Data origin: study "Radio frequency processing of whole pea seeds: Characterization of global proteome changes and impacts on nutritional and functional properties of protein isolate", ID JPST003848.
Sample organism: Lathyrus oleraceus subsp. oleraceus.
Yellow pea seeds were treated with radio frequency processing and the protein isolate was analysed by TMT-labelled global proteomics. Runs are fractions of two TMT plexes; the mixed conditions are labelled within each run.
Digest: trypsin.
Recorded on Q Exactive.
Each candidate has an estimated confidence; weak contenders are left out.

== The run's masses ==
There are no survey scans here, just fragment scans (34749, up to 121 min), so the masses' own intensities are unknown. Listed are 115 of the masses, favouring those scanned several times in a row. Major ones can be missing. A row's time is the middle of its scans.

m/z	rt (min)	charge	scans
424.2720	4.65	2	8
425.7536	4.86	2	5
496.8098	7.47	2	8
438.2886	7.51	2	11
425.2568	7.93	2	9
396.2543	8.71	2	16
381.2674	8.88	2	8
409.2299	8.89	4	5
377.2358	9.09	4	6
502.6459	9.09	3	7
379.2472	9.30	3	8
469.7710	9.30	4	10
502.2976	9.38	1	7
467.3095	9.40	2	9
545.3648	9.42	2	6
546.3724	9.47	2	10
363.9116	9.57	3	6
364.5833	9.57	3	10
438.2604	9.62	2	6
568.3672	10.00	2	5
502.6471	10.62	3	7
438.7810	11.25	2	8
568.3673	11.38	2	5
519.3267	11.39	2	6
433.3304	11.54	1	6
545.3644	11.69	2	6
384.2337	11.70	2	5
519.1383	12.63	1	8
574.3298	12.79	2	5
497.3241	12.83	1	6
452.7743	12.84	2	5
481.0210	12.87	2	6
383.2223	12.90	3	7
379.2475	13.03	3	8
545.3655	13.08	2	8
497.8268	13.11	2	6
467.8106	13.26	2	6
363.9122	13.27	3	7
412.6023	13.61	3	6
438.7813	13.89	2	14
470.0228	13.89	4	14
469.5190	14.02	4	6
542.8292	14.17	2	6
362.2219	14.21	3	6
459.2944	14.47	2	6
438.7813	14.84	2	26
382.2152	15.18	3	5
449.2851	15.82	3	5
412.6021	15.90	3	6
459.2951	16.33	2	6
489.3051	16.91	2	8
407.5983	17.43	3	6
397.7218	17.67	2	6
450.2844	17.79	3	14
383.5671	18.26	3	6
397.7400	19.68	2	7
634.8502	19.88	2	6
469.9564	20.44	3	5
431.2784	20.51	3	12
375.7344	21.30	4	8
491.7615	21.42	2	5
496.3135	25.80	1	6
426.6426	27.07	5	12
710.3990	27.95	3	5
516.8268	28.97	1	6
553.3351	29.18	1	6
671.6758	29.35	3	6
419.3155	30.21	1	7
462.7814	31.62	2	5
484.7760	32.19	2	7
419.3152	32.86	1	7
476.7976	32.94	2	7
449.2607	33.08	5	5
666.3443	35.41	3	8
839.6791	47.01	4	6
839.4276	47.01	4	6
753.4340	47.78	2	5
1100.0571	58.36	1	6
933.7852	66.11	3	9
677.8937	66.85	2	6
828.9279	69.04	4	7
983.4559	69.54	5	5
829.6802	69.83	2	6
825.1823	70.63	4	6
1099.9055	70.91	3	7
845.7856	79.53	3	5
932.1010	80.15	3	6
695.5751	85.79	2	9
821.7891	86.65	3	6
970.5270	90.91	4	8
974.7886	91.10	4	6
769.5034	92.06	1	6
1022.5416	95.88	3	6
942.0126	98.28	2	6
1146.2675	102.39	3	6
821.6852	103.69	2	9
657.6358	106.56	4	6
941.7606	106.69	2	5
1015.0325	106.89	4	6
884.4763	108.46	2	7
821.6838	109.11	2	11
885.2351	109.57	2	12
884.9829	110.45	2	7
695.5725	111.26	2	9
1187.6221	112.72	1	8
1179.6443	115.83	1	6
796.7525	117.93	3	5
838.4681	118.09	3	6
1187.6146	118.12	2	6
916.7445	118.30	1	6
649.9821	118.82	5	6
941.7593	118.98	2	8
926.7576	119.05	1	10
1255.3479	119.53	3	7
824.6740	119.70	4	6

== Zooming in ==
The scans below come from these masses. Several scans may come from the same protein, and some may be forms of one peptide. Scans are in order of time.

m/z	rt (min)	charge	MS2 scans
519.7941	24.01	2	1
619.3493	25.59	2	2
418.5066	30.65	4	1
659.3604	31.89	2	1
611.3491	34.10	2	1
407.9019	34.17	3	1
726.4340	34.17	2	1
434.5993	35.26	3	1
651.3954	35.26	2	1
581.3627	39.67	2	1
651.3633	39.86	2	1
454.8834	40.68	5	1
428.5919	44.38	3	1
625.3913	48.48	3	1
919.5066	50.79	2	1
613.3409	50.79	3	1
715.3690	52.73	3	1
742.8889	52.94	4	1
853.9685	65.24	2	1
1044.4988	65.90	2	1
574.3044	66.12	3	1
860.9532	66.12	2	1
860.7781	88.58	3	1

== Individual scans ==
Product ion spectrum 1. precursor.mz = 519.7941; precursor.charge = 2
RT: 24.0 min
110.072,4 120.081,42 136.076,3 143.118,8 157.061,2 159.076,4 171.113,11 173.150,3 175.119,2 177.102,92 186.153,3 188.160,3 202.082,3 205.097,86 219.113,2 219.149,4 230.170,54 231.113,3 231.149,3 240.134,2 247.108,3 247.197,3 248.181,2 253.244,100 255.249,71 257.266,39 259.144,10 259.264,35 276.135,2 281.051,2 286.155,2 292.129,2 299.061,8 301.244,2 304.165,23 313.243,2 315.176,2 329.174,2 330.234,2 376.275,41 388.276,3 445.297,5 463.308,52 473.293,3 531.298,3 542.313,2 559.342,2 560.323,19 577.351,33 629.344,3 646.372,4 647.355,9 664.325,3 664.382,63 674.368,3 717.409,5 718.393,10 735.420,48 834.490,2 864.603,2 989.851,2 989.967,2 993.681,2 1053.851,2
Peaks accounted for: 376.275 -> y_1, 463.308 -> y_2, 577.351 -> y_3, 664.382 -> y_4, 735.420 -> y_5, 834.490 -> y_6, 205.097 -> b_2, 304.165 -> b_3, 445.297 -> y_2-H2O, 559.342 -> y_3-H2O, 560.323 -> y_3-NH3, 646.372 -> y_4-H2O, 647.355 -> y_4-NH3, 717.409 -> y_5-H2O, 718.393 -> y_5-NH3, 286.155 -> b_3-H2O, 177.102 -> a_2, 143.118 -> int(VA-CO), 159.076 -> int(AS), 171.113 -> int(VA), 202.082 -> int(SN), 120.081 -> immonium F, 230.170 -> whole tag
First choice: GFVASNSK[TMT6plex], probability 99%
Protein: Elongation factor 1-alpha (KIW84_012118, A0A9D5BGT4)

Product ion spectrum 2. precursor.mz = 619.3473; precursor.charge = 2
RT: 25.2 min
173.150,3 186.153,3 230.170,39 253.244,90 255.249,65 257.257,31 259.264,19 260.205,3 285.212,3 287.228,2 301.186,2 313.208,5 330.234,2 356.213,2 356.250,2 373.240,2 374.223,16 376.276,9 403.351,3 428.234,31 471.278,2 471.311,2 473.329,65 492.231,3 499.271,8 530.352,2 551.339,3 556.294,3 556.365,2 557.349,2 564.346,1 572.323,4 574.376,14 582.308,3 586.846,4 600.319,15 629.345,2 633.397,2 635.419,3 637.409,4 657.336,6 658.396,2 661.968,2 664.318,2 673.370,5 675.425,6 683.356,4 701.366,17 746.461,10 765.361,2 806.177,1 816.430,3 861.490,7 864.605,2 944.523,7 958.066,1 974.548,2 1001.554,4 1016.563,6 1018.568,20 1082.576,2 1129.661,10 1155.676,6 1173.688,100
Peaks accounted for: 376.276 -> y_1, 473.329 -> y_2, 574.376 -> y_3, 675.425 -> y_4, 746.461 -> y_5, 861.490 -> y_6, 492.231 -> b_2, 664.318 -> b_4, 765.361 -> b_5, 556.365 -> y_3-H2O, 557.349 -> y_3-NH3, 658.396 -> y_4-NH3, 428.234 -> b_2-CH4SO, 499.271 -> b_3-CH4SO, 600.319 -> b_4-CH4SO, 701.366 -> b_5-CH4SO, 230.170 -> whole tag
First choice: [TMT6plex]-M[Oxidation]DATTPK[TMT6plex], probability 99%
Protein: Elongation factor 1-alpha (KIW84_012118, A0A9D5BGT4)

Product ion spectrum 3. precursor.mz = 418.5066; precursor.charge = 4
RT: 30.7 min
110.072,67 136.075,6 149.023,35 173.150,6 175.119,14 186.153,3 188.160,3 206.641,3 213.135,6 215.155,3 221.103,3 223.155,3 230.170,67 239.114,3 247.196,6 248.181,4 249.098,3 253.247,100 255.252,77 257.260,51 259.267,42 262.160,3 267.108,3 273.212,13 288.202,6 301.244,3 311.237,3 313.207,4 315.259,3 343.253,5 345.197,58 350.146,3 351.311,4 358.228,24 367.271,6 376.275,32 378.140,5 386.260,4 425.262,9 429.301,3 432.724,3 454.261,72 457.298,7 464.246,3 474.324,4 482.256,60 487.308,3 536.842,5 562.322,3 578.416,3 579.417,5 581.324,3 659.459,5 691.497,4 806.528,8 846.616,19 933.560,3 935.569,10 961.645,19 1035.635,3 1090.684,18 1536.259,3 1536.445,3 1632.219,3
Peaks accounted for: 376.275 -> y_1, 367.271 -> y_2^2+, 846.616 -> y_3, 961.645 -> y_4, 1090.684 -> y_5, 345.197 -> b_1, 482.256 -> b_2, 581.324 -> b_3, 536.842 -> y_5-H2O^2+, 464.246 -> b_2-H2O, 454.261 -> a_2, 110.072 -> immonium H, 230.170 -> whole tag
First choice: [TMT6plex]-DHVEDIK[TMT6plex]K[TMT6plex], probability 99%
Protein: Glucose-6-phosphate isomerase (KIW84_011990, A0A9D5BGD5)

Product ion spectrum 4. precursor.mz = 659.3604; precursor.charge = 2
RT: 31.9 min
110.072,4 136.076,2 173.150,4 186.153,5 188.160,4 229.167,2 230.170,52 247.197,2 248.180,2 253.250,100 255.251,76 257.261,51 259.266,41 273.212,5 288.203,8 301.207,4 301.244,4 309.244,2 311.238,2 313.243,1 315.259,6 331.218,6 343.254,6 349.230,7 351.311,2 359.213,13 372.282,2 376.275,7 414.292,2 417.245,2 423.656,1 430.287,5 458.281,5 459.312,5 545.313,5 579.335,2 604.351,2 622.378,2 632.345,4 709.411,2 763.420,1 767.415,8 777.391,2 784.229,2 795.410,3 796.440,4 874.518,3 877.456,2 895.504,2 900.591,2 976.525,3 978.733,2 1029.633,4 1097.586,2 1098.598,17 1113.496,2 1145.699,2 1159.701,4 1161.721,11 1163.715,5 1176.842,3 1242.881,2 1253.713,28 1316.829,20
Peaks accounted for: 376.275 -> y_1, 359.213 -> b_1, 458.281 -> b_2, 545.313 -> b_3, 632.345 -> b_4, 795.410 -> b_5, 459.312 -> y_2-CH4SO, 622.378 -> y_3-CH4SO, 709.411 -> y_4-CH4SO, 796.440 -> y_5-CH4SO, 895.504 -> y_6-CH4SO, 777.391 -> b_5-H2O, 331.218 -> a_1, 430.287 -> a_2, 604.351 -> a_4, 767.415 -> a_5, 136.076 -> immonium Y, 230.170 -> whole tag
First choice: [TMT6plex]-EVSSYM[Oxidation]K[TMT6plex], probability 90%
Protein: a variant or close relative of Elongation factor 1-alpha (KIW84_012118, A0A9D5BGT4)

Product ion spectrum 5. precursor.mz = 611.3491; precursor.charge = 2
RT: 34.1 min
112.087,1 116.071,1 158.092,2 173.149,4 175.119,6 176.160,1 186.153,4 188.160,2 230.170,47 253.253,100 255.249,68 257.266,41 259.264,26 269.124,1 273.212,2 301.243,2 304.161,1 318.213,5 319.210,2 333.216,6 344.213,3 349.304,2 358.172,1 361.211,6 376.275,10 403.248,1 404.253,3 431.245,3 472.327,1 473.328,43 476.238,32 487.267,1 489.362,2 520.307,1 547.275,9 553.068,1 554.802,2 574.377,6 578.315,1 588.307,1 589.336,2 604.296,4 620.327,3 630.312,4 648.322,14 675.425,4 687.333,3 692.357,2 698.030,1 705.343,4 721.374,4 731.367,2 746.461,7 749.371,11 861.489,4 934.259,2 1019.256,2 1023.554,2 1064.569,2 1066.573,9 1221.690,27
Compared with scan 2, this peptide measures about 16.00 Da lighter. Recurring here: that scan's y_1, y_2, y_3, y_4, y_5 and y_6. Moved by the same mass: scan 2's b_2 to 476.238, b_4 to 648.322, b_5 to 749.371.
Peaks accounted for: 376.275 -> y_1, 473.328 -> y_2, 574.377 -> y_3, 675.425 -> y_4, 746.461 -> y_5, 861.489 -> y_6, 431.245 -> y_6^2+, 361.211 -> b_1, 476.238 -> b_2, 547.275 -> b_3, 648.322 -> b_4, 749.371 -> b_5, 630.312 -> b_4-H2O, 731.367 -> b_5-H2O, 333.216 -> a_1, 620.327 -> a_4, 721.374 -> a_5, 1221.690 -> precursor, 230.170 -> whole tag
First choice: [TMT6plex]-MDATTPK[TMT6plex], probability 99%
Protein: Elongation factor 1-alpha (KIW84_012118, A0A9D5BGT4)

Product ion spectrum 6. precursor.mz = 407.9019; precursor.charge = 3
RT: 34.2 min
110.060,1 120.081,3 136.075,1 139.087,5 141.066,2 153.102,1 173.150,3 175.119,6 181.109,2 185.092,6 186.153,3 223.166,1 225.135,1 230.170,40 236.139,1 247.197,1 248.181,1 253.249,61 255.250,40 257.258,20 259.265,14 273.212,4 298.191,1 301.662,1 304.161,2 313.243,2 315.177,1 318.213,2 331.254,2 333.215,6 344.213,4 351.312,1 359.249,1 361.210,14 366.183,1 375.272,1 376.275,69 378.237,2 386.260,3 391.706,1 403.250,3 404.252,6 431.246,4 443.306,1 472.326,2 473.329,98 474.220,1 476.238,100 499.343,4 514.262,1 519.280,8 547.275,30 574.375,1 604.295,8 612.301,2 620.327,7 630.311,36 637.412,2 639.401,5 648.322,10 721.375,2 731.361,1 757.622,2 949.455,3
Same neutral mass as scan 5, in a different charge state and at about the same time. The peaks in common include scan 5's b_1, b_2, b_3, b_4, y_1, y_2, y_3 and y_6^2+.
Peaks accounted for: 376.275 -> y_1, 473.329 -> y_2, 574.375 -> y_3, 431.246 -> y_6^2+, 361.210 -> b_1, 476.238 -> b_2, 547.275 -> b_3, 648.322 -> b_4, 359.249 -> y_1-NH3, 630.311 -> b_4-H2O, 731.361 -> b_5-H2O, 333.215 -> a_1, 519.280 -> a_3, 620.327 -> a_4, 230.170 -> whole tag
First choice: [TMT6plex]-MDATTPK[TMT6plex], probability 99%
Protein: Elongation factor 1-alpha (KIW84_012118, A0A9D5BGT4)

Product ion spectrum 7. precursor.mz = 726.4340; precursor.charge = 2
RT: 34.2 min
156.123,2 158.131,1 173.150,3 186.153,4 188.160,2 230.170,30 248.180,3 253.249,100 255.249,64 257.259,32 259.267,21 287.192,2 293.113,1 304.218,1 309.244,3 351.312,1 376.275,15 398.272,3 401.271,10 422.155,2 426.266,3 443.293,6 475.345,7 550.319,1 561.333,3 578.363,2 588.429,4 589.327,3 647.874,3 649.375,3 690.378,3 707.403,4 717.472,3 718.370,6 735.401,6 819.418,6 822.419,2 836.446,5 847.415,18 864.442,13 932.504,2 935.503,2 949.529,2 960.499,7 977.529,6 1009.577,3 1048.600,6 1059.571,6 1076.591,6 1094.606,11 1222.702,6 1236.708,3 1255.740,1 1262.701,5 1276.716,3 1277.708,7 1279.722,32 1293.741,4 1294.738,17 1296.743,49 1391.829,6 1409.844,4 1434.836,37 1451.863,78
Peaks accounted for: 376.275 -> y_1, 475.345 -> y_2, 588.429 -> y_3, 717.472 -> y_4, 1009.577 -> y_6, 287.192 -> b_1, 443.293 -> b_2, 735.401 -> b_4, 864.442 -> b_5, 977.529 -> b_6, 1076.591 -> b_7, 426.266 -> b_2-NH3, 589.327 -> b_3-NH3, 718.370 -> b_4-NH3, 847.415 -> b_5-NH3, 960.499 -> b_6-NH3, 1059.571 -> b_7-NH3, 578.363 -> a_3, 707.403 -> a_4, 836.446 -> a_5, 949.529 -> a_6, 1048.600 -> a_7, 1451.863 -> precursor, 230.170 -> whole tag
First choice: [TMT6plex]-GRYEEIVK[TMT6plex], probability 99%
Protein: Elongation factor 1-alpha (KIW84_012118, A0A9D5BGT4)

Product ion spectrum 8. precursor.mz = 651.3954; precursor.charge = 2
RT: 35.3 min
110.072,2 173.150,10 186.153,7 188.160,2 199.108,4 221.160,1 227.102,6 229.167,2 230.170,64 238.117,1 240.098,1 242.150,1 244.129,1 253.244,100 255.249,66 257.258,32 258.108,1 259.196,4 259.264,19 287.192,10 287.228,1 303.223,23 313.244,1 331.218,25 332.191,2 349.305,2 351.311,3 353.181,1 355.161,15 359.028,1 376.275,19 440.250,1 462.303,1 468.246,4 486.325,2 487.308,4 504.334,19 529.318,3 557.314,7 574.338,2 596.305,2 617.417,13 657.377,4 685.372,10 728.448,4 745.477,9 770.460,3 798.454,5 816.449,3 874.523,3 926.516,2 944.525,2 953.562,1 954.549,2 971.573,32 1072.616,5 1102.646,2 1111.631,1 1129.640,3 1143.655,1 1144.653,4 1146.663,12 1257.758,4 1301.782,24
Peaks accounted for: 376.275 -> y_1, 504.334 -> y_2, 617.417 -> y_3, 745.477 -> y_4, 874.523 -> y_5, 971.573 -> y_6, 331.218 -> b_1, 557.314 -> b_3, 685.372 -> b_4, 798.454 -> b_5, 926.516 -> b_6, 486.325 -> y_2-H2O, 487.308 -> y_2-NH3, 728.448 -> y_4-NH3, 953.562 -> y_6-H2O, 954.549 -> y_6-NH3, 303.223 -> a_1, 529.318 -> a_3, 657.377 -> a_4, 770.460 -> a_5, 1301.782 -> precursor, 355.161 -> int(PEQ), 468.246 -> int(PEQL), 596.305 -> int(PEQLQ), 230.170 -> whole tag
First choice: [TMT6plex]-TPEQLQK[TMT6plex], probability 99%
Protein: Glucose-6-phosphate isomerase (KIW84_011990, A0A9D5BGD5)

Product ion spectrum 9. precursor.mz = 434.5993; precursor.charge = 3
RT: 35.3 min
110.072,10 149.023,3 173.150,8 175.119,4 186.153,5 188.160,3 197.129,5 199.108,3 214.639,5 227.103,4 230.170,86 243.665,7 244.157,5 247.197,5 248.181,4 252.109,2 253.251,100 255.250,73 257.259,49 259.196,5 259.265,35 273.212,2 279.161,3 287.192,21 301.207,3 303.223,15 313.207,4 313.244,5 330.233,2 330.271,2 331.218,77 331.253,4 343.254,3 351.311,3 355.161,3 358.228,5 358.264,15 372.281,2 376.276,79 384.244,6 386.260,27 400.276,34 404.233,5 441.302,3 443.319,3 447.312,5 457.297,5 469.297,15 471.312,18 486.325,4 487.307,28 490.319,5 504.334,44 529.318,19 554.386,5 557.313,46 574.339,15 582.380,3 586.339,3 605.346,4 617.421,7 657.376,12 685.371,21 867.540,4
Same neutral mass as scan 8, at another charge and at about the same time. The peaks in common include that scan's b_1, b_3, b_4, y_1, y_2 and y_3.
Peaks accounted for: 376.276 -> y_1, 504.334 -> y_2, 617.421 -> y_3, 331.218 -> b_1, 557.313 -> b_3, 685.371 -> b_4, 358.264 -> y_1-H2O, 486.325 -> y_2-H2O, 487.307 -> y_2-NH3, 244.157 -> y_2-NH3^2+, 303.223 -> a_1, 400.276 -> a_2, 529.318 -> a_3, 657.376 -> a_4, 355.161 -> int(PEQ), 230.170 -> whole tag
First choice: [TMT6plex]-TPEQLQK[TMT6plex], probability 95%
Protein: Glucose-6-phosphate isomerase (KIW84_011990, A0A9D5BGD5)

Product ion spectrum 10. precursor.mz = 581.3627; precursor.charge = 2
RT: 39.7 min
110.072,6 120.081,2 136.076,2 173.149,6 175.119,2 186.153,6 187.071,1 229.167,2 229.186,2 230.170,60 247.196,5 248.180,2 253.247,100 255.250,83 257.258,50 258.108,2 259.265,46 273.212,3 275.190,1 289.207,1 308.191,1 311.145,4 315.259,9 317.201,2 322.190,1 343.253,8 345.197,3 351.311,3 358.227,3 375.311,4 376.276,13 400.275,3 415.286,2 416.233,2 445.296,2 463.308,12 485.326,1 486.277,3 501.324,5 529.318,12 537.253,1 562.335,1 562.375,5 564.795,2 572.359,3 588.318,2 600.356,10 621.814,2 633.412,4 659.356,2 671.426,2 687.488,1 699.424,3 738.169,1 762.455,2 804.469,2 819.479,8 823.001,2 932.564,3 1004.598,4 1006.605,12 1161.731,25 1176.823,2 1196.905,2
Peaks accounted for: 376.276 -> y_1, 463.308 -> y_2, 562.375 -> y_3, 633.412 -> y_4, 762.455 -> y_5, 819.479 -> y_6, 343.253 -> b_1, 400.275 -> b_2, 529.318 -> b_3, 600.356 -> b_4, 699.424 -> b_5, 445.296 -> y_2-H2O, 315.259 -> a_1, 501.324 -> a_3, 671.426 -> a_5, 572.359 -> precursor-H2O^2+, 1161.731 -> precursor, 230.170 -> whole tag
First choice: [TMT6plex]-LGEAVSK[TMT6plex], probability 90%
Protein: glycine--tRNA ligase (KIW84_036266, A0A9D4Y4F8)

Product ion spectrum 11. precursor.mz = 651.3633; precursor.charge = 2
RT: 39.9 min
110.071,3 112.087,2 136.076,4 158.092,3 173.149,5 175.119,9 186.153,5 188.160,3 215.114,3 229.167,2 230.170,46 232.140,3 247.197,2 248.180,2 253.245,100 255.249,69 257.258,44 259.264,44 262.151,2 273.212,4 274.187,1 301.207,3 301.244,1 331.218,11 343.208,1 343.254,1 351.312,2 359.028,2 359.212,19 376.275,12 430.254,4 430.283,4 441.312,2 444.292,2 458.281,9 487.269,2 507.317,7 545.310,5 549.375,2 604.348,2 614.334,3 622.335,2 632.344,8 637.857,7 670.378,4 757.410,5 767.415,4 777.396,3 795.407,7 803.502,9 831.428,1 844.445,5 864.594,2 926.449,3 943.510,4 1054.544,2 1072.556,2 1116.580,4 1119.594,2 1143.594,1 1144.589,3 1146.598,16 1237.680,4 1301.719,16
Compared with scan 4, the neutral mass is about 15.99 Da lighter. Recurring here: scan 4's b_1, b_2, b_3, b_4, b_5 and y_1.
Peaks accounted for: 376.275 -> y_1, 507.317 -> y_2, 670.378 -> y_3, 757.410 -> y_4, 844.445 -> y_5, 943.510 -> y_6, 359.212 -> b_1, 458.281 -> b_2, 545.310 -> b_3, 632.344 -> b_4, 795.407 -> b_5, 926.449 -> b_6, 614.334 -> b_4-H2O, 777.396 -> b_5-H2O, 331.218 -> a_1, 430.283 -> a_2, 604.348 -> a_4, 767.415 -> a_5, 1301.719 -> precursor, 136.076 -> immonium Y, 230.170 -> whole tag
First choice: [TMT6plex]-EVSSYMK[TMT6plex], probability 99%
Protein: a variant or close relative of Elongation factor 1-alpha (KIW84_012118, A0A9D5BGT4)

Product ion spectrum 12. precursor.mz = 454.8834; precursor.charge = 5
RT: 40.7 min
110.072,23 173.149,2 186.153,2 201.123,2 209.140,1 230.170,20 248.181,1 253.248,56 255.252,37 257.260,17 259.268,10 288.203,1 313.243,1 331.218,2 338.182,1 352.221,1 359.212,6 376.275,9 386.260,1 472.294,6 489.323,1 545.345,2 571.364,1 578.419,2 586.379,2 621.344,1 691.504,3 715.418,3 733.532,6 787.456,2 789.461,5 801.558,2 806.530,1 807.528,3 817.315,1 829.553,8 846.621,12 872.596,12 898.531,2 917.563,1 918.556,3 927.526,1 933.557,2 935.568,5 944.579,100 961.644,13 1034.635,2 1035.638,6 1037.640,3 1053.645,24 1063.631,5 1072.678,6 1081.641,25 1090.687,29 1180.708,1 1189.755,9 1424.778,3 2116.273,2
Against scan 3, the neutral mass is about 599.38 Da heavier. The peaks in common include that scan's y_1, y_3, y_4 and y_5. Shifted by that mass: scan 3's b_1 to 944.579 (b_4 here), b_2 to 1081.641 (b_5 here), b_3 to 1180.708 (b_6 here).
Peaks accounted for: 376.275 -> y_1, 733.532 -> y_2, 846.621 -> y_3, 961.644 -> y_4, 1090.687 -> y_5, 1189.755 -> y_6, 359.212 -> b_1, 472.294 -> b_2, 829.553 -> b_3, 944.579 -> b_4, 1081.641 -> b_5, 1180.708 -> b_6, 1424.778 -> b_8, 1072.678 -> y_5-H2O, 586.379 -> y_6-H2O^2+, 1063.631 -> b_5-H2O, 331.218 -> a_1, 801.558 -> a_3, 1053.645 -> a_5, 715.418 -> int(EDIK[TMT6plex]), 110.072 -> immonium H, 230.170 -> whole tag
First choice: [TMT6plex]-ELK[TMT6plex]DHVEDIK[TMT6plex]K[TMT6plex], probability 99%
Protein: Glucose-6-phosphate isomerase (KIW84_011990, A0A9D5BGD5)

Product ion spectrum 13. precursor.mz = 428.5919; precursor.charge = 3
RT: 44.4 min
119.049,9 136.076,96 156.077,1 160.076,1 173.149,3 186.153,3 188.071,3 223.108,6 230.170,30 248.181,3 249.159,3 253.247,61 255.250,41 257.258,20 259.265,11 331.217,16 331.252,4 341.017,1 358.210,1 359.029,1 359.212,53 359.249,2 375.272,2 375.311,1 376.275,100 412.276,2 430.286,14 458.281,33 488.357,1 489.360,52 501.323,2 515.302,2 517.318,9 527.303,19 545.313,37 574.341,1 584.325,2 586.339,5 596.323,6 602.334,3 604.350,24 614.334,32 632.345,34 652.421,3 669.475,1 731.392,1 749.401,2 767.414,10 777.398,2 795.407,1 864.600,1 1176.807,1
Peaks accounted for: 376.275 -> y_1, 489.360 -> y_2, 652.421 -> y_3, 359.212 -> b_1, 458.281 -> b_2, 545.313 -> b_3, 632.345 -> b_4, 795.407 -> b_5, 359.249 -> y_1-NH3, 527.303 -> b_3-H2O, 614.334 -> b_4-H2O, 777.398 -> b_5-H2O, 331.217 -> a_1, 430.286 -> a_2, 517.318 -> a_3, 604.350 -> a_4, 767.414 -> a_5, 136.076 -> immonium Y, 230.170 -> whole tag
First choice: [TMT6plex]-EVSSYLK[TMT6plex], probability 99%
Protein: Elongation factor 1-alpha (KIW84_012118, A0A9D5BGT4)

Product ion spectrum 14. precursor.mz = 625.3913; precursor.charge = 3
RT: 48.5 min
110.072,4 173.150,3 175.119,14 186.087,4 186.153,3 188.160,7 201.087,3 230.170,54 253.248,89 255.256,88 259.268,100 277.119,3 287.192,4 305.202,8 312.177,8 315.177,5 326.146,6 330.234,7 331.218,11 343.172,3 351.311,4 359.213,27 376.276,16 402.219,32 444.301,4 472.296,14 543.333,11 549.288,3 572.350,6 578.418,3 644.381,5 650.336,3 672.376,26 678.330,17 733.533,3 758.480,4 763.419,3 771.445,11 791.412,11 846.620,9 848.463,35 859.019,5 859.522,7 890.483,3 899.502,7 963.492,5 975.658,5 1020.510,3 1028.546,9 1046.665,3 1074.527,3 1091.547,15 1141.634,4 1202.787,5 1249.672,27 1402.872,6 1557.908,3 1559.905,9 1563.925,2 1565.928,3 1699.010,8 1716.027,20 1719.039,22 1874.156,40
Peaks accounted for: 376.276 -> y_1, 733.533 -> y_2, 846.620 -> y_3, 975.658 -> y_4, 1202.787 -> y_6, 1402.872 -> y_8, 758.480 -> y_9^2+, 359.213 -> b_1, 472.296 -> b_2, 543.333 -> b_3, 672.376 -> b_4, 771.445 -> b_5, 899.502 -> b_6, 1028.546 -> b_7, 1141.634 -> b_8, 331.218 -> a_1, 444.301 -> a_2, 644.381 -> a_4, 1874.156 -> precursor, 230.170 -> whole tag
First choice: [TMT6plex]-EIAEVQELK[TMT6plex]K[TMT6plex], probability 99%
Protein: ATP synthase subunit d, mitochondrial (KIW84_065019, A0A9D4WBT4)
Apparently also in the isolation window: [TMT6plex]-GDFELVGQR, charge 2, m/z 625.34; its peaks: 175.119 -> y_1, 402.219 -> b_2, 549.288 -> b_3, 572.350 -> y_5, 678.330 -> b_4, 791.412 -> b_5, 848.463 -> y_7, 890.483 -> b_6, 963.492 -> y_8

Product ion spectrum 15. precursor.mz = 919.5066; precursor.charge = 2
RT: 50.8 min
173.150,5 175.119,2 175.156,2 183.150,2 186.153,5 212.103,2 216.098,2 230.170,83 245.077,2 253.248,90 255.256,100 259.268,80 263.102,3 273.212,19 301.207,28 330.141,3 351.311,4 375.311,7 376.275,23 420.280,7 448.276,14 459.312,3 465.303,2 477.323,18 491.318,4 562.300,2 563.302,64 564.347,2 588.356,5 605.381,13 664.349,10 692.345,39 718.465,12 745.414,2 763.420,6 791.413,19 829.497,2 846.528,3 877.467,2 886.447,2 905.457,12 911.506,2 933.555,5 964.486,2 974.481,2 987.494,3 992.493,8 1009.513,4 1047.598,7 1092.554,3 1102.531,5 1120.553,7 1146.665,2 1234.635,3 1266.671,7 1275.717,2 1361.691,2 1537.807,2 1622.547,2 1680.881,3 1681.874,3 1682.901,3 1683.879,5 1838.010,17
Peaks accounted for: 376.275 -> y_1, 477.323 -> y_2, 605.381 -> y_3, 718.465 -> y_4, 846.528 -> y_5, 933.555 -> y_6, 1047.598 -> y_7, 1146.665 -> y_8, 1275.717 -> y_9, 1537.807 -> y_11, 301.207 -> b_1, 448.276 -> b_2, 563.302 -> b_3, 692.345 -> b_4, 791.413 -> b_5, 905.457 -> b_6, 992.493 -> b_7, 1120.553 -> b_8, 1361.691 -> b_10, 459.312 -> y_2-H2O, 588.356 -> y_3-NH3, 829.497 -> y_5-NH3, 974.481 -> b_7-H2O, 1102.531 -> b_8-H2O, 273.212 -> a_1, 420.280 -> a_2, 664.349 -> a_4, 763.420 -> a_5, 877.467 -> a_6, 1092.554 -> a_8, 1838.010 -> precursor, 216.098 -> int(SQ), 245.077 -> int(DE), 263.102 -> int(FD), 330.141 -> int(NSQ), 230.170 -> whole tag
First choice: [TMT6plex]-AFDEVNSQLQTK[TMT6plex], probability 99%
Protein: ATP synthase subunit d, mitochondrial (KIW84_065019, A0A9D4WBT4)

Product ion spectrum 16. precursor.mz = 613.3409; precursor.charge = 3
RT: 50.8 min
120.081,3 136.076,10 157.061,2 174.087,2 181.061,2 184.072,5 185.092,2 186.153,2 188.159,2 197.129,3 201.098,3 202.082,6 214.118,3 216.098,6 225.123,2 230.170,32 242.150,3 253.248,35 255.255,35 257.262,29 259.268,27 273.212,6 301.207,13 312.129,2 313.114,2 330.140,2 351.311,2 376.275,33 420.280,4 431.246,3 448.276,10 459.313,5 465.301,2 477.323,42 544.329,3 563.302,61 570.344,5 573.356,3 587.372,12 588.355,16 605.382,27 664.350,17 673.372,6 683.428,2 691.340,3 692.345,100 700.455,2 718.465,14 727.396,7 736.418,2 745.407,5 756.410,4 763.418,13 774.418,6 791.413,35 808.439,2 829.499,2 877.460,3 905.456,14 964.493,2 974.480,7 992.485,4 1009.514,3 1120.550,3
Same neutral mass as scan 15, at another charge and at about the same time. Recurring here: that scan's b_5, b_6, b_7, b_8, y_1, y_2, y_3 and y_4.
Peaks accounted for: 376.275 -> y_1, 477.323 -> y_2, 605.382 -> y_3, 718.465 -> y_4, 301.207 -> b_1, 448.276 -> b_2, 563.302 -> b_3, 692.345 -> b_4, 791.413 -> b_5, 905.456 -> b_6, 992.485 -> b_7, 1120.550 -> b_8, 459.313 -> y_2-H2O, 587.372 -> y_3-H2O, 588.355 -> y_3-NH3, 700.455 -> y_4-H2O, 829.499 -> y_5-NH3, 974.480 -> b_7-H2O, 273.212 -> a_1, 420.280 -> a_2, 664.350 -> a_4, 763.418 -> a_5, 877.460 -> a_6, 964.493 -> a_7, 174.087 -> int(NS-CO), 184.072 -> int(NS-H2O), 202.082 -> int(NS), 214.118 -> int(VN), 216.098 -> int(SQ), 242.150 -> int(QL), 312.129 -> int(NSQ-H2O), 330.140 -> int(NSQ), 120.081 -> immonium F, 230.170 -> whole tag
First choice: [TMT6plex]-AFDEVNSQLQTK[TMT6plex], probability 99%
Protein: ATP synthase subunit d, mitochondrial (KIW84_065019, A0A9D4WBT4)

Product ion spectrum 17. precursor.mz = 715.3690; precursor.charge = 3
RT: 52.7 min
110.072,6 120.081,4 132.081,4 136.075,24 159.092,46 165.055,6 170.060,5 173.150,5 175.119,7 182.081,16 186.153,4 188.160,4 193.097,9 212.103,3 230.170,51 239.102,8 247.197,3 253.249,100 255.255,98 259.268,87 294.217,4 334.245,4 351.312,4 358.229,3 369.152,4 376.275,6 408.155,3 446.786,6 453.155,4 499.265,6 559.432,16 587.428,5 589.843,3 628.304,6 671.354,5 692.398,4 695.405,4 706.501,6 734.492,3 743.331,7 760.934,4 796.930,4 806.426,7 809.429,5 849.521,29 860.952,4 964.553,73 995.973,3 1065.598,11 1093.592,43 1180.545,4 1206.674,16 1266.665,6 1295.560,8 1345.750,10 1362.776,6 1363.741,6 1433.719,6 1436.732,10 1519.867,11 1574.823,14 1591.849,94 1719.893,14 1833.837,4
Peaks accounted for: 182.081 -> y_1, 239.102 -> y_2, 1180.545 -> y_9, 1295.560 -> y_10, 587.428 -> b_1, 294.217 -> b_1^2+, 734.492 -> b_2, 849.521 -> b_3, 964.553 -> b_4, 1093.592 -> b_5, 1206.674 -> b_6, 1362.776 -> b_7, 1591.849 -> b_9, 1719.893 -> b_10, 1345.750 -> b_7-NH3, 1574.823 -> b_9-NH3, 559.432 -> a_1, 706.501 -> a_2, 1065.598 -> a_5, 499.265 -> int(IRND), 120.081 -> immonium F, 136.075 -> immonium Y, 159.092 -> immonium W, 230.170 -> whole tag
First choice: [TMT6plex]-K[TMT6plex]FDDEIRNDQWGY, probability 99%
Protein: ATP synthase subunit d, mitochondrial (KIW84_065019, A0A9D4WBT4)

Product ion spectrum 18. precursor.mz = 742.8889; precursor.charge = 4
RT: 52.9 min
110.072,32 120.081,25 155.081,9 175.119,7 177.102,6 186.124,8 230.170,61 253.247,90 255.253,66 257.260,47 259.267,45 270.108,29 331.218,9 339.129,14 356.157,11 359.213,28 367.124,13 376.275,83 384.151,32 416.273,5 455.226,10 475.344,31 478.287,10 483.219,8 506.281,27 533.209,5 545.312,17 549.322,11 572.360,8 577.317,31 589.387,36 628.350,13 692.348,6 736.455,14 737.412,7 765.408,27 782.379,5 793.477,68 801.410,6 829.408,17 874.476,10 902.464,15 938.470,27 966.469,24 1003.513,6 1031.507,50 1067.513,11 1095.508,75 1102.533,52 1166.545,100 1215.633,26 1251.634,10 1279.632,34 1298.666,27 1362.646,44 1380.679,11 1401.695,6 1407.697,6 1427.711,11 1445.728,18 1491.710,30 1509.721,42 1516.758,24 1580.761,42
Peaks accounted for: 376.275 -> y_1, 475.344 -> y_2, 589.387 -> y_3, 736.455 -> y_4, 793.477 -> y_5, 416.273 -> b_2, 545.312 -> b_3, 692.348 -> b_4, 829.408 -> b_5, 966.469 -> b_6, 1095.508 -> b_7, 1166.545 -> b_8, 1279.632 -> b_9, 1380.679 -> b_10, 1509.721 -> b_11, 1580.761 -> b_12, 572.360 -> y_3-NH3, 628.350 -> b_4-CH4SO, 765.408 -> b_5-CH4SO, 902.464 -> b_6-CH4SO, 1031.507 -> b_7-CH4SO, 1215.633 -> b_9-CH4SO, 1445.728 -> b_11-CH4SO, 1491.710 -> b_11-H2O, 1516.758 -> b_12-CH4SO, 801.410 -> a_5, 938.470 -> a_6, 1067.513 -> a_7, 1251.634 -> a_9, 155.081 -> int(PG), 270.108 -> int(PGD), 384.151 -> int(PGDN), 483.219 -> int(PGDNV), 110.072 -> immonium H, 120.081 -> immonium F, 230.170 -> whole tag
First choice: [TMT6plex]-SVEM[Oxidation]HHEALTEALPGDNVGFNVK[TMT6plex], probability 99%
Protein: Elongation factor 1-alpha (KIW84_012118, A0A9D5BGT4)

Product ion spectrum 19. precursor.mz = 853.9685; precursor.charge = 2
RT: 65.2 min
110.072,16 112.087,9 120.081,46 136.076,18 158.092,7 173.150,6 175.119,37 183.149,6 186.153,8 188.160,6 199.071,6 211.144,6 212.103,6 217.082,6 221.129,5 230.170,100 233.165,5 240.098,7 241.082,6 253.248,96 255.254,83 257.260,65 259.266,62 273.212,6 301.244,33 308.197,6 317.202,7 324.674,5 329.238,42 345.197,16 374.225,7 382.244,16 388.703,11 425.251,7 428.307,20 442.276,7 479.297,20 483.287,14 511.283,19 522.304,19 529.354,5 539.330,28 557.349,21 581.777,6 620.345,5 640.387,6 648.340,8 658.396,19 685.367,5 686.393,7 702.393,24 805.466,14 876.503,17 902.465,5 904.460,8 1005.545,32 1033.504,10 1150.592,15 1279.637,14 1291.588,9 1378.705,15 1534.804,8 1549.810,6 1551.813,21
Peaks accounted for: 175.119 -> y_1, 442.276 -> y_4, 539.330 -> y_5, 702.393 -> y_6, 902.465 -> y_8, 1150.592 -> y_10, 1279.637 -> y_11, 1378.705 -> y_12, 329.238 -> b_1, 428.307 -> b_2, 557.349 -> b_3, 658.396 -> b_4, 805.466 -> b_5, 876.503 -> b_6, 1005.545 -> b_7, 158.092 -> y_1-NH3, 425.251 -> y_4-NH3, 522.304 -> y_5-NH3, 685.367 -> y_6-NH3, 640.387 -> b_4-H2O, 301.244 -> a_1, 529.354 -> a_3, 308.197 -> int(PPL), 112.087 -> immonium R-NH3, 120.081 -> immonium F, 136.076 -> immonium Y, 230.170 -> whole tag
First choice: [TMT6plex]-VVETFAEYPPLGR, probability 99%
Protein: Elongation factor 1-alpha (KIW84_012118, A0A9D5BGT4)

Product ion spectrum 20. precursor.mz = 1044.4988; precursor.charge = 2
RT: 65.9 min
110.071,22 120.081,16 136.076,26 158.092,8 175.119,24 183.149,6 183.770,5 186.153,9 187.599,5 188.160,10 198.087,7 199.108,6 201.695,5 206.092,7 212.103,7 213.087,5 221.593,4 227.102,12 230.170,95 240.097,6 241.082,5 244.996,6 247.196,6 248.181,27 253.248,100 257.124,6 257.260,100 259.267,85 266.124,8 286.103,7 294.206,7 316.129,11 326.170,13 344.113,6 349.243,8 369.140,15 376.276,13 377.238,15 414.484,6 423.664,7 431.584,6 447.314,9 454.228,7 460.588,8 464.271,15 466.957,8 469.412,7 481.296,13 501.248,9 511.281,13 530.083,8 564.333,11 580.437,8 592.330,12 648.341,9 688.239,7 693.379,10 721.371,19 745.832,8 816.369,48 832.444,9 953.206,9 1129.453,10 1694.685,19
Peaks accounted for: 175.119 -> y_1, 501.248 -> y_3, 816.369 -> y_5, 377.238 -> b_1, 464.271 -> b_2, 592.330 -> b_3, 721.371 -> b_4, 158.092 -> y_1-NH3, 349.243 -> a_1, 564.333 -> a_3, 693.379 -> a_4, 326.170 -> int(PID), 120.081 -> immonium F, 136.076 -> immonium Y, 230.170 -> whole tag
First choice: [TMT6plex]-FSQEPEPIDWEYYR, probability 99%
Protein: ATP synthase subunit d, mitochondrial (KIW84_065019, A0A9D4WBT4)

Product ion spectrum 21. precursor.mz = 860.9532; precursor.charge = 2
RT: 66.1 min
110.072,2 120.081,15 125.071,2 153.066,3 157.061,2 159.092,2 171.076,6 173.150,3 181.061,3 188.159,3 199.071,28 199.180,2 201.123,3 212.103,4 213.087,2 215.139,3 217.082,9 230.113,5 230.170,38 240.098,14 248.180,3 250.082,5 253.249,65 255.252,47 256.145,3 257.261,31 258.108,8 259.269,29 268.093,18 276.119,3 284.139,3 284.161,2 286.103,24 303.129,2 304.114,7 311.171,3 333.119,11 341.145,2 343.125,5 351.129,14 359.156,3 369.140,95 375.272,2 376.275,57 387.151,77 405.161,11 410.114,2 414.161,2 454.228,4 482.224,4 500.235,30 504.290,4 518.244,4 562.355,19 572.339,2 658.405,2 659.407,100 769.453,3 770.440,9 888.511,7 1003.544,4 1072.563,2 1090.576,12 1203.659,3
Peaks accounted for: 376.275 -> y_1, 562.355 -> y_2, 659.407 -> y_3, 888.511 -> y_5, 1003.544 -> y_6, 1090.576 -> y_7, 1203.659 -> y_8, 217.082 -> b_2, 304.114 -> b_3, 405.161 -> b_4, 518.244 -> b_5, 769.453 -> y_4-H2O, 770.440 -> y_4-NH3, 1072.563 -> y_7-H2O, 199.071 -> b_2-H2O, 286.103 -> b_3-H2O, 387.151 -> b_4-H2O, 500.235 -> b_5-H2O, 276.119 -> a_3, 201.123 -> int(IS), 212.103 -> int(TQ-H2O), 215.139 -> int(TL), 230.113 -> int(TQ), 256.145 -> int(PW-CO), 284.139 -> int(PW), 159.092 -> immonium W, 230.170 -> whole tag
First choice: [Acetyl]-SSSTLISDTQPWK[TMT6plex], probability 99%
Protein: Glucose-6-phosphate isomerase (KIW84_011990, A0A9D5BGD5)

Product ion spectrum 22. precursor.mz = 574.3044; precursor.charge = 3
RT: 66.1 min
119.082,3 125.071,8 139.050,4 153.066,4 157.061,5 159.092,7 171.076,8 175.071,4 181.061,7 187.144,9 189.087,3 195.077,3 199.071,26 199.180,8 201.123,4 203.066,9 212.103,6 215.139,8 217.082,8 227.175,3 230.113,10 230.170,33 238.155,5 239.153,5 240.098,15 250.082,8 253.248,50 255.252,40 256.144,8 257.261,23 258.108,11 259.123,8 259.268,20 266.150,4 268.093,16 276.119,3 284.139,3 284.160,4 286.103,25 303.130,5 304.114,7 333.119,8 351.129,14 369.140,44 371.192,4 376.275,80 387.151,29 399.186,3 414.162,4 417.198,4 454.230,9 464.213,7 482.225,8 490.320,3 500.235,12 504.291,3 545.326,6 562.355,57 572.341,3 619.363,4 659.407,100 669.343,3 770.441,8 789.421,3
The same neutral mass as scan 21, at another charge and at about the same time. The peaks in common include that scan's b_2, b_3, y_1, y_2 and y_3.
Peaks accounted for: 376.275 -> y_1, 562.355 -> y_2, 659.407 -> y_3, 217.082 -> b_2, 304.114 -> b_3, 545.326 -> y_2-NH3, 770.441 -> y_4-NH3, 199.071 -> b_2-H2O, 286.103 -> b_3-H2O, 387.151 -> b_4-H2O, 500.235 -> b_5-H2O, 189.087 -> a_2, 276.119 -> a_3, 157.061 -> int(SS-H2O), 175.071 -> int(SS), 187.144 -> int(TL-CO), 199.180 -> int(LI-CO), 201.123 -> int(IS), 203.066 -> int(SD), 212.103 -> int(TQ-H2O), 215.139 -> int(TL), 227.175 -> int(LI), 230.113 -> int(TQ), 256.144 -> int(PW-CO), 284.139 -> int(PW), 417.198 -> int(ISDT), 159.092 -> immonium W, 230.170 -> whole tag
First choice: [Acetyl]-SSSTLISDTQPWK[TMT6plex], probability 90%
Protein: Glucose-6-phosphate isomerase (KIW84_011990, A0A9D5BGD5)

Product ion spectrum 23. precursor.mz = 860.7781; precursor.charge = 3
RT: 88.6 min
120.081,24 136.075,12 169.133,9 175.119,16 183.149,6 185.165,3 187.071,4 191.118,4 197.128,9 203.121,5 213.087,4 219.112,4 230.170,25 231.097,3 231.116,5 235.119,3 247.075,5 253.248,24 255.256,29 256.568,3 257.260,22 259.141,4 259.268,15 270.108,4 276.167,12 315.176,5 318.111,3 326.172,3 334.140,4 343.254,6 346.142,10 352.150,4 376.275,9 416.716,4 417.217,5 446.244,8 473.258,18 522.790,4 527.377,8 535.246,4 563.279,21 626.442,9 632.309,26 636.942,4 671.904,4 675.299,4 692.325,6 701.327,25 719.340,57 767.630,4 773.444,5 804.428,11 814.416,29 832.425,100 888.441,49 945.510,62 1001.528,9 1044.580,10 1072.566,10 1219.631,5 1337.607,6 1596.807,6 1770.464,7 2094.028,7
Peaks accounted for: 175.119 -> y_1, 276.167 -> y_2, 563.279 -> y_5, 692.325 -> y_6, 888.441 -> y_8, 1001.528 -> y_9, 1072.566 -> y_10, 1219.631 -> y_11, 446.244 -> b_2, 632.309 -> b_4, 719.340 -> b_5, 832.425 -> b_6, 945.510 -> b_7, 1044.580 -> b_8, 259.141 -> y_2-NH3, 675.299 -> y_6-NH3, 701.327 -> b_5-H2O, 814.416 -> b_6-H2O, 804.428 -> a_6, 169.133 -> int(PV-CO), 187.071 -> int(DA), 191.118 -> int(AF-CO), 197.128 -> int(PV), 203.121 -> int(VM-CO), 213.087 -> int(TE-H2O), 219.112 -> int(AF), 231.097 -> int(TE), 231.116 -> int(VM), 247.075 -> int(MD), 318.111 -> int(MDA), 326.172 -> int(PVE), 334.140 -> int(DAF), 346.142 -> int(VMD), 120.081 -> immonium F, 230.170 -> whole tag
First choice: [TMT6plex]-TDADSIIVMDAFALPVEGTETR, probability 99%
Protein: Proteasome regulatory particle subunit RPN11 (KIW84_050903, A0A9D4WMK4)

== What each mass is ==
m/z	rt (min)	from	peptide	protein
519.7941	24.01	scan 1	GFVASNSK[TMT6plex]	Elongation factor 1-alpha (A0A9D5BGT4)
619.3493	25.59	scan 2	[TMT6plex]-M[Oxidation]DATTPK[TMT6plex]	Elongation factor 1-alpha (A0A9D5BGT4)
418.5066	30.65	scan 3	[TMT6plex]-DHVEDIK[TMT6plex]K[TMT6plex]	Glucose-6-phosphate isomerase (A0A9D5BGD5)
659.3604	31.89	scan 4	[TMT6plex]-EVSSYM[Oxidation]K[TMT6plex]	a variant or close relative of Elongation factor 1-alpha (A0A9D5BGT4)
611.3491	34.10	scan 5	[TMT6plex]-MDATTPK[TMT6plex]	Elongation factor 1-alpha (A0A9D5BGT4)
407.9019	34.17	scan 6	[TMT6plex]-MDATTPK[TMT6plex]	Elongation factor 1-alpha (A0A9D5BGT4)
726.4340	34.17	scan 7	[TMT6plex]-GRYEEIVK[TMT6plex]	Elongation factor 1-alpha (A0A9D5BGT4)
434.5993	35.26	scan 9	[TMT6plex]-TPEQLQK[TMT6plex]	Glucose-6-phosphate isomerase (A0A9D5BGD5)
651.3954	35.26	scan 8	[TMT6plex]-TPEQLQK[TMT6plex]	Glucose-6-phosphate isomerase (A0A9D5BGD5)
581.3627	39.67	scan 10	[TMT6plex]-LGEAVSK[TMT6plex]	glycine--tRNA ligase (A0A9D4Y4F8)
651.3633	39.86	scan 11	[TMT6plex]-EVSSYMK[TMT6plex]	a variant or close relative of Elongation factor 1-alpha (A0A9D5BGT4)
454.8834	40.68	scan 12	[TMT6plex]-ELK[TMT6plex]DHVEDIK[TMT6plex]K[TMT6plex]	Glucose-6-phosphate isomerase (A0A9D5BGD5)
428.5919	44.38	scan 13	[TMT6plex]-EVSSYLK[TMT6plex]	Elongation factor 1-alpha (A0A9D5BGT4)
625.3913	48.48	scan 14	[TMT6plex]-EIAEVQELK[TMT6plex]K[TMT6plex]	ATP synthase subunit d, mitochondrial (A0A9D4WBT4)
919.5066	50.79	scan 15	[TMT6plex]-AFDEVNSQLQTK[TMT6plex]	ATP synthase subunit d, mitochondrial (A0A9D4WBT4)
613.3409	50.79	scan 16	[TMT6plex]-AFDEVNSQLQTK[TMT6plex]	ATP synthase subunit d, mitochondrial (A0A9D4WBT4)
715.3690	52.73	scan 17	[TMT6plex]-K[TMT6plex]FDDEIRNDQWGY	ATP synthase subunit d, mitochondrial (A0A9D4WBT4)
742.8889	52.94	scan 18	[TMT6plex]-SVEM[Oxidation]HHEALTEALPGDNVGFNVK[TMT6plex]	Elongation factor 1-alpha (A0A9D5BGT4)
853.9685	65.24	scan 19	[TMT6plex]-VVETFAEYPPLGR	Elongation factor 1-alpha (A0A9D5BGT4)
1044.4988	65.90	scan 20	[TMT6plex]-FSQEPEPIDWEYYR	ATP synthase subunit d, mitochondrial (A0A9D4WBT4)
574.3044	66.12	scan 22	[Acetyl]-SSSTLISDTQPWK[TMT6plex]	Glucose-6-phosphate isomerase (A0A9D5BGD5)
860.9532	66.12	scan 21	[Acetyl]-SSSTLISDTQPWK[TMT6plex]	Glucose-6-phosphate isomerase (A0A9D5BGD5)
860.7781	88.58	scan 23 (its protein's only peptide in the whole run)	[TMT6plex]-TDADSIIVMDAFALPVEGTETR	Proteasome regulatory particle subunit RPN11 (A0A9D4WMK4) (rests on one peptide)

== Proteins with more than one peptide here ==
- Scans 1, 2, 4, 5, 6, 7, 11, 13, 18 and 19: 7 peptides of Elongation factor 1-alpha (KIW84_012118, A0A9D5BGT4) or of its close relatives.
- Scans 3, 8, 9, 12, 21 and 22: 4 peptides of Glucose-6-phosphate isomerase (KIW84_011990, A0A9D5BGD5). These scans cover residues 2-25 and 456-462 of its 578 residues.
- Scans 14, 15, 16, 17 and 20: 4 peptides of ATP synthase subunit d, mitochondrial (KIW84_065019, A0A9D4WBT4). These scans cover residues 43-68, 146-155 and 175-187 of its 187 residues.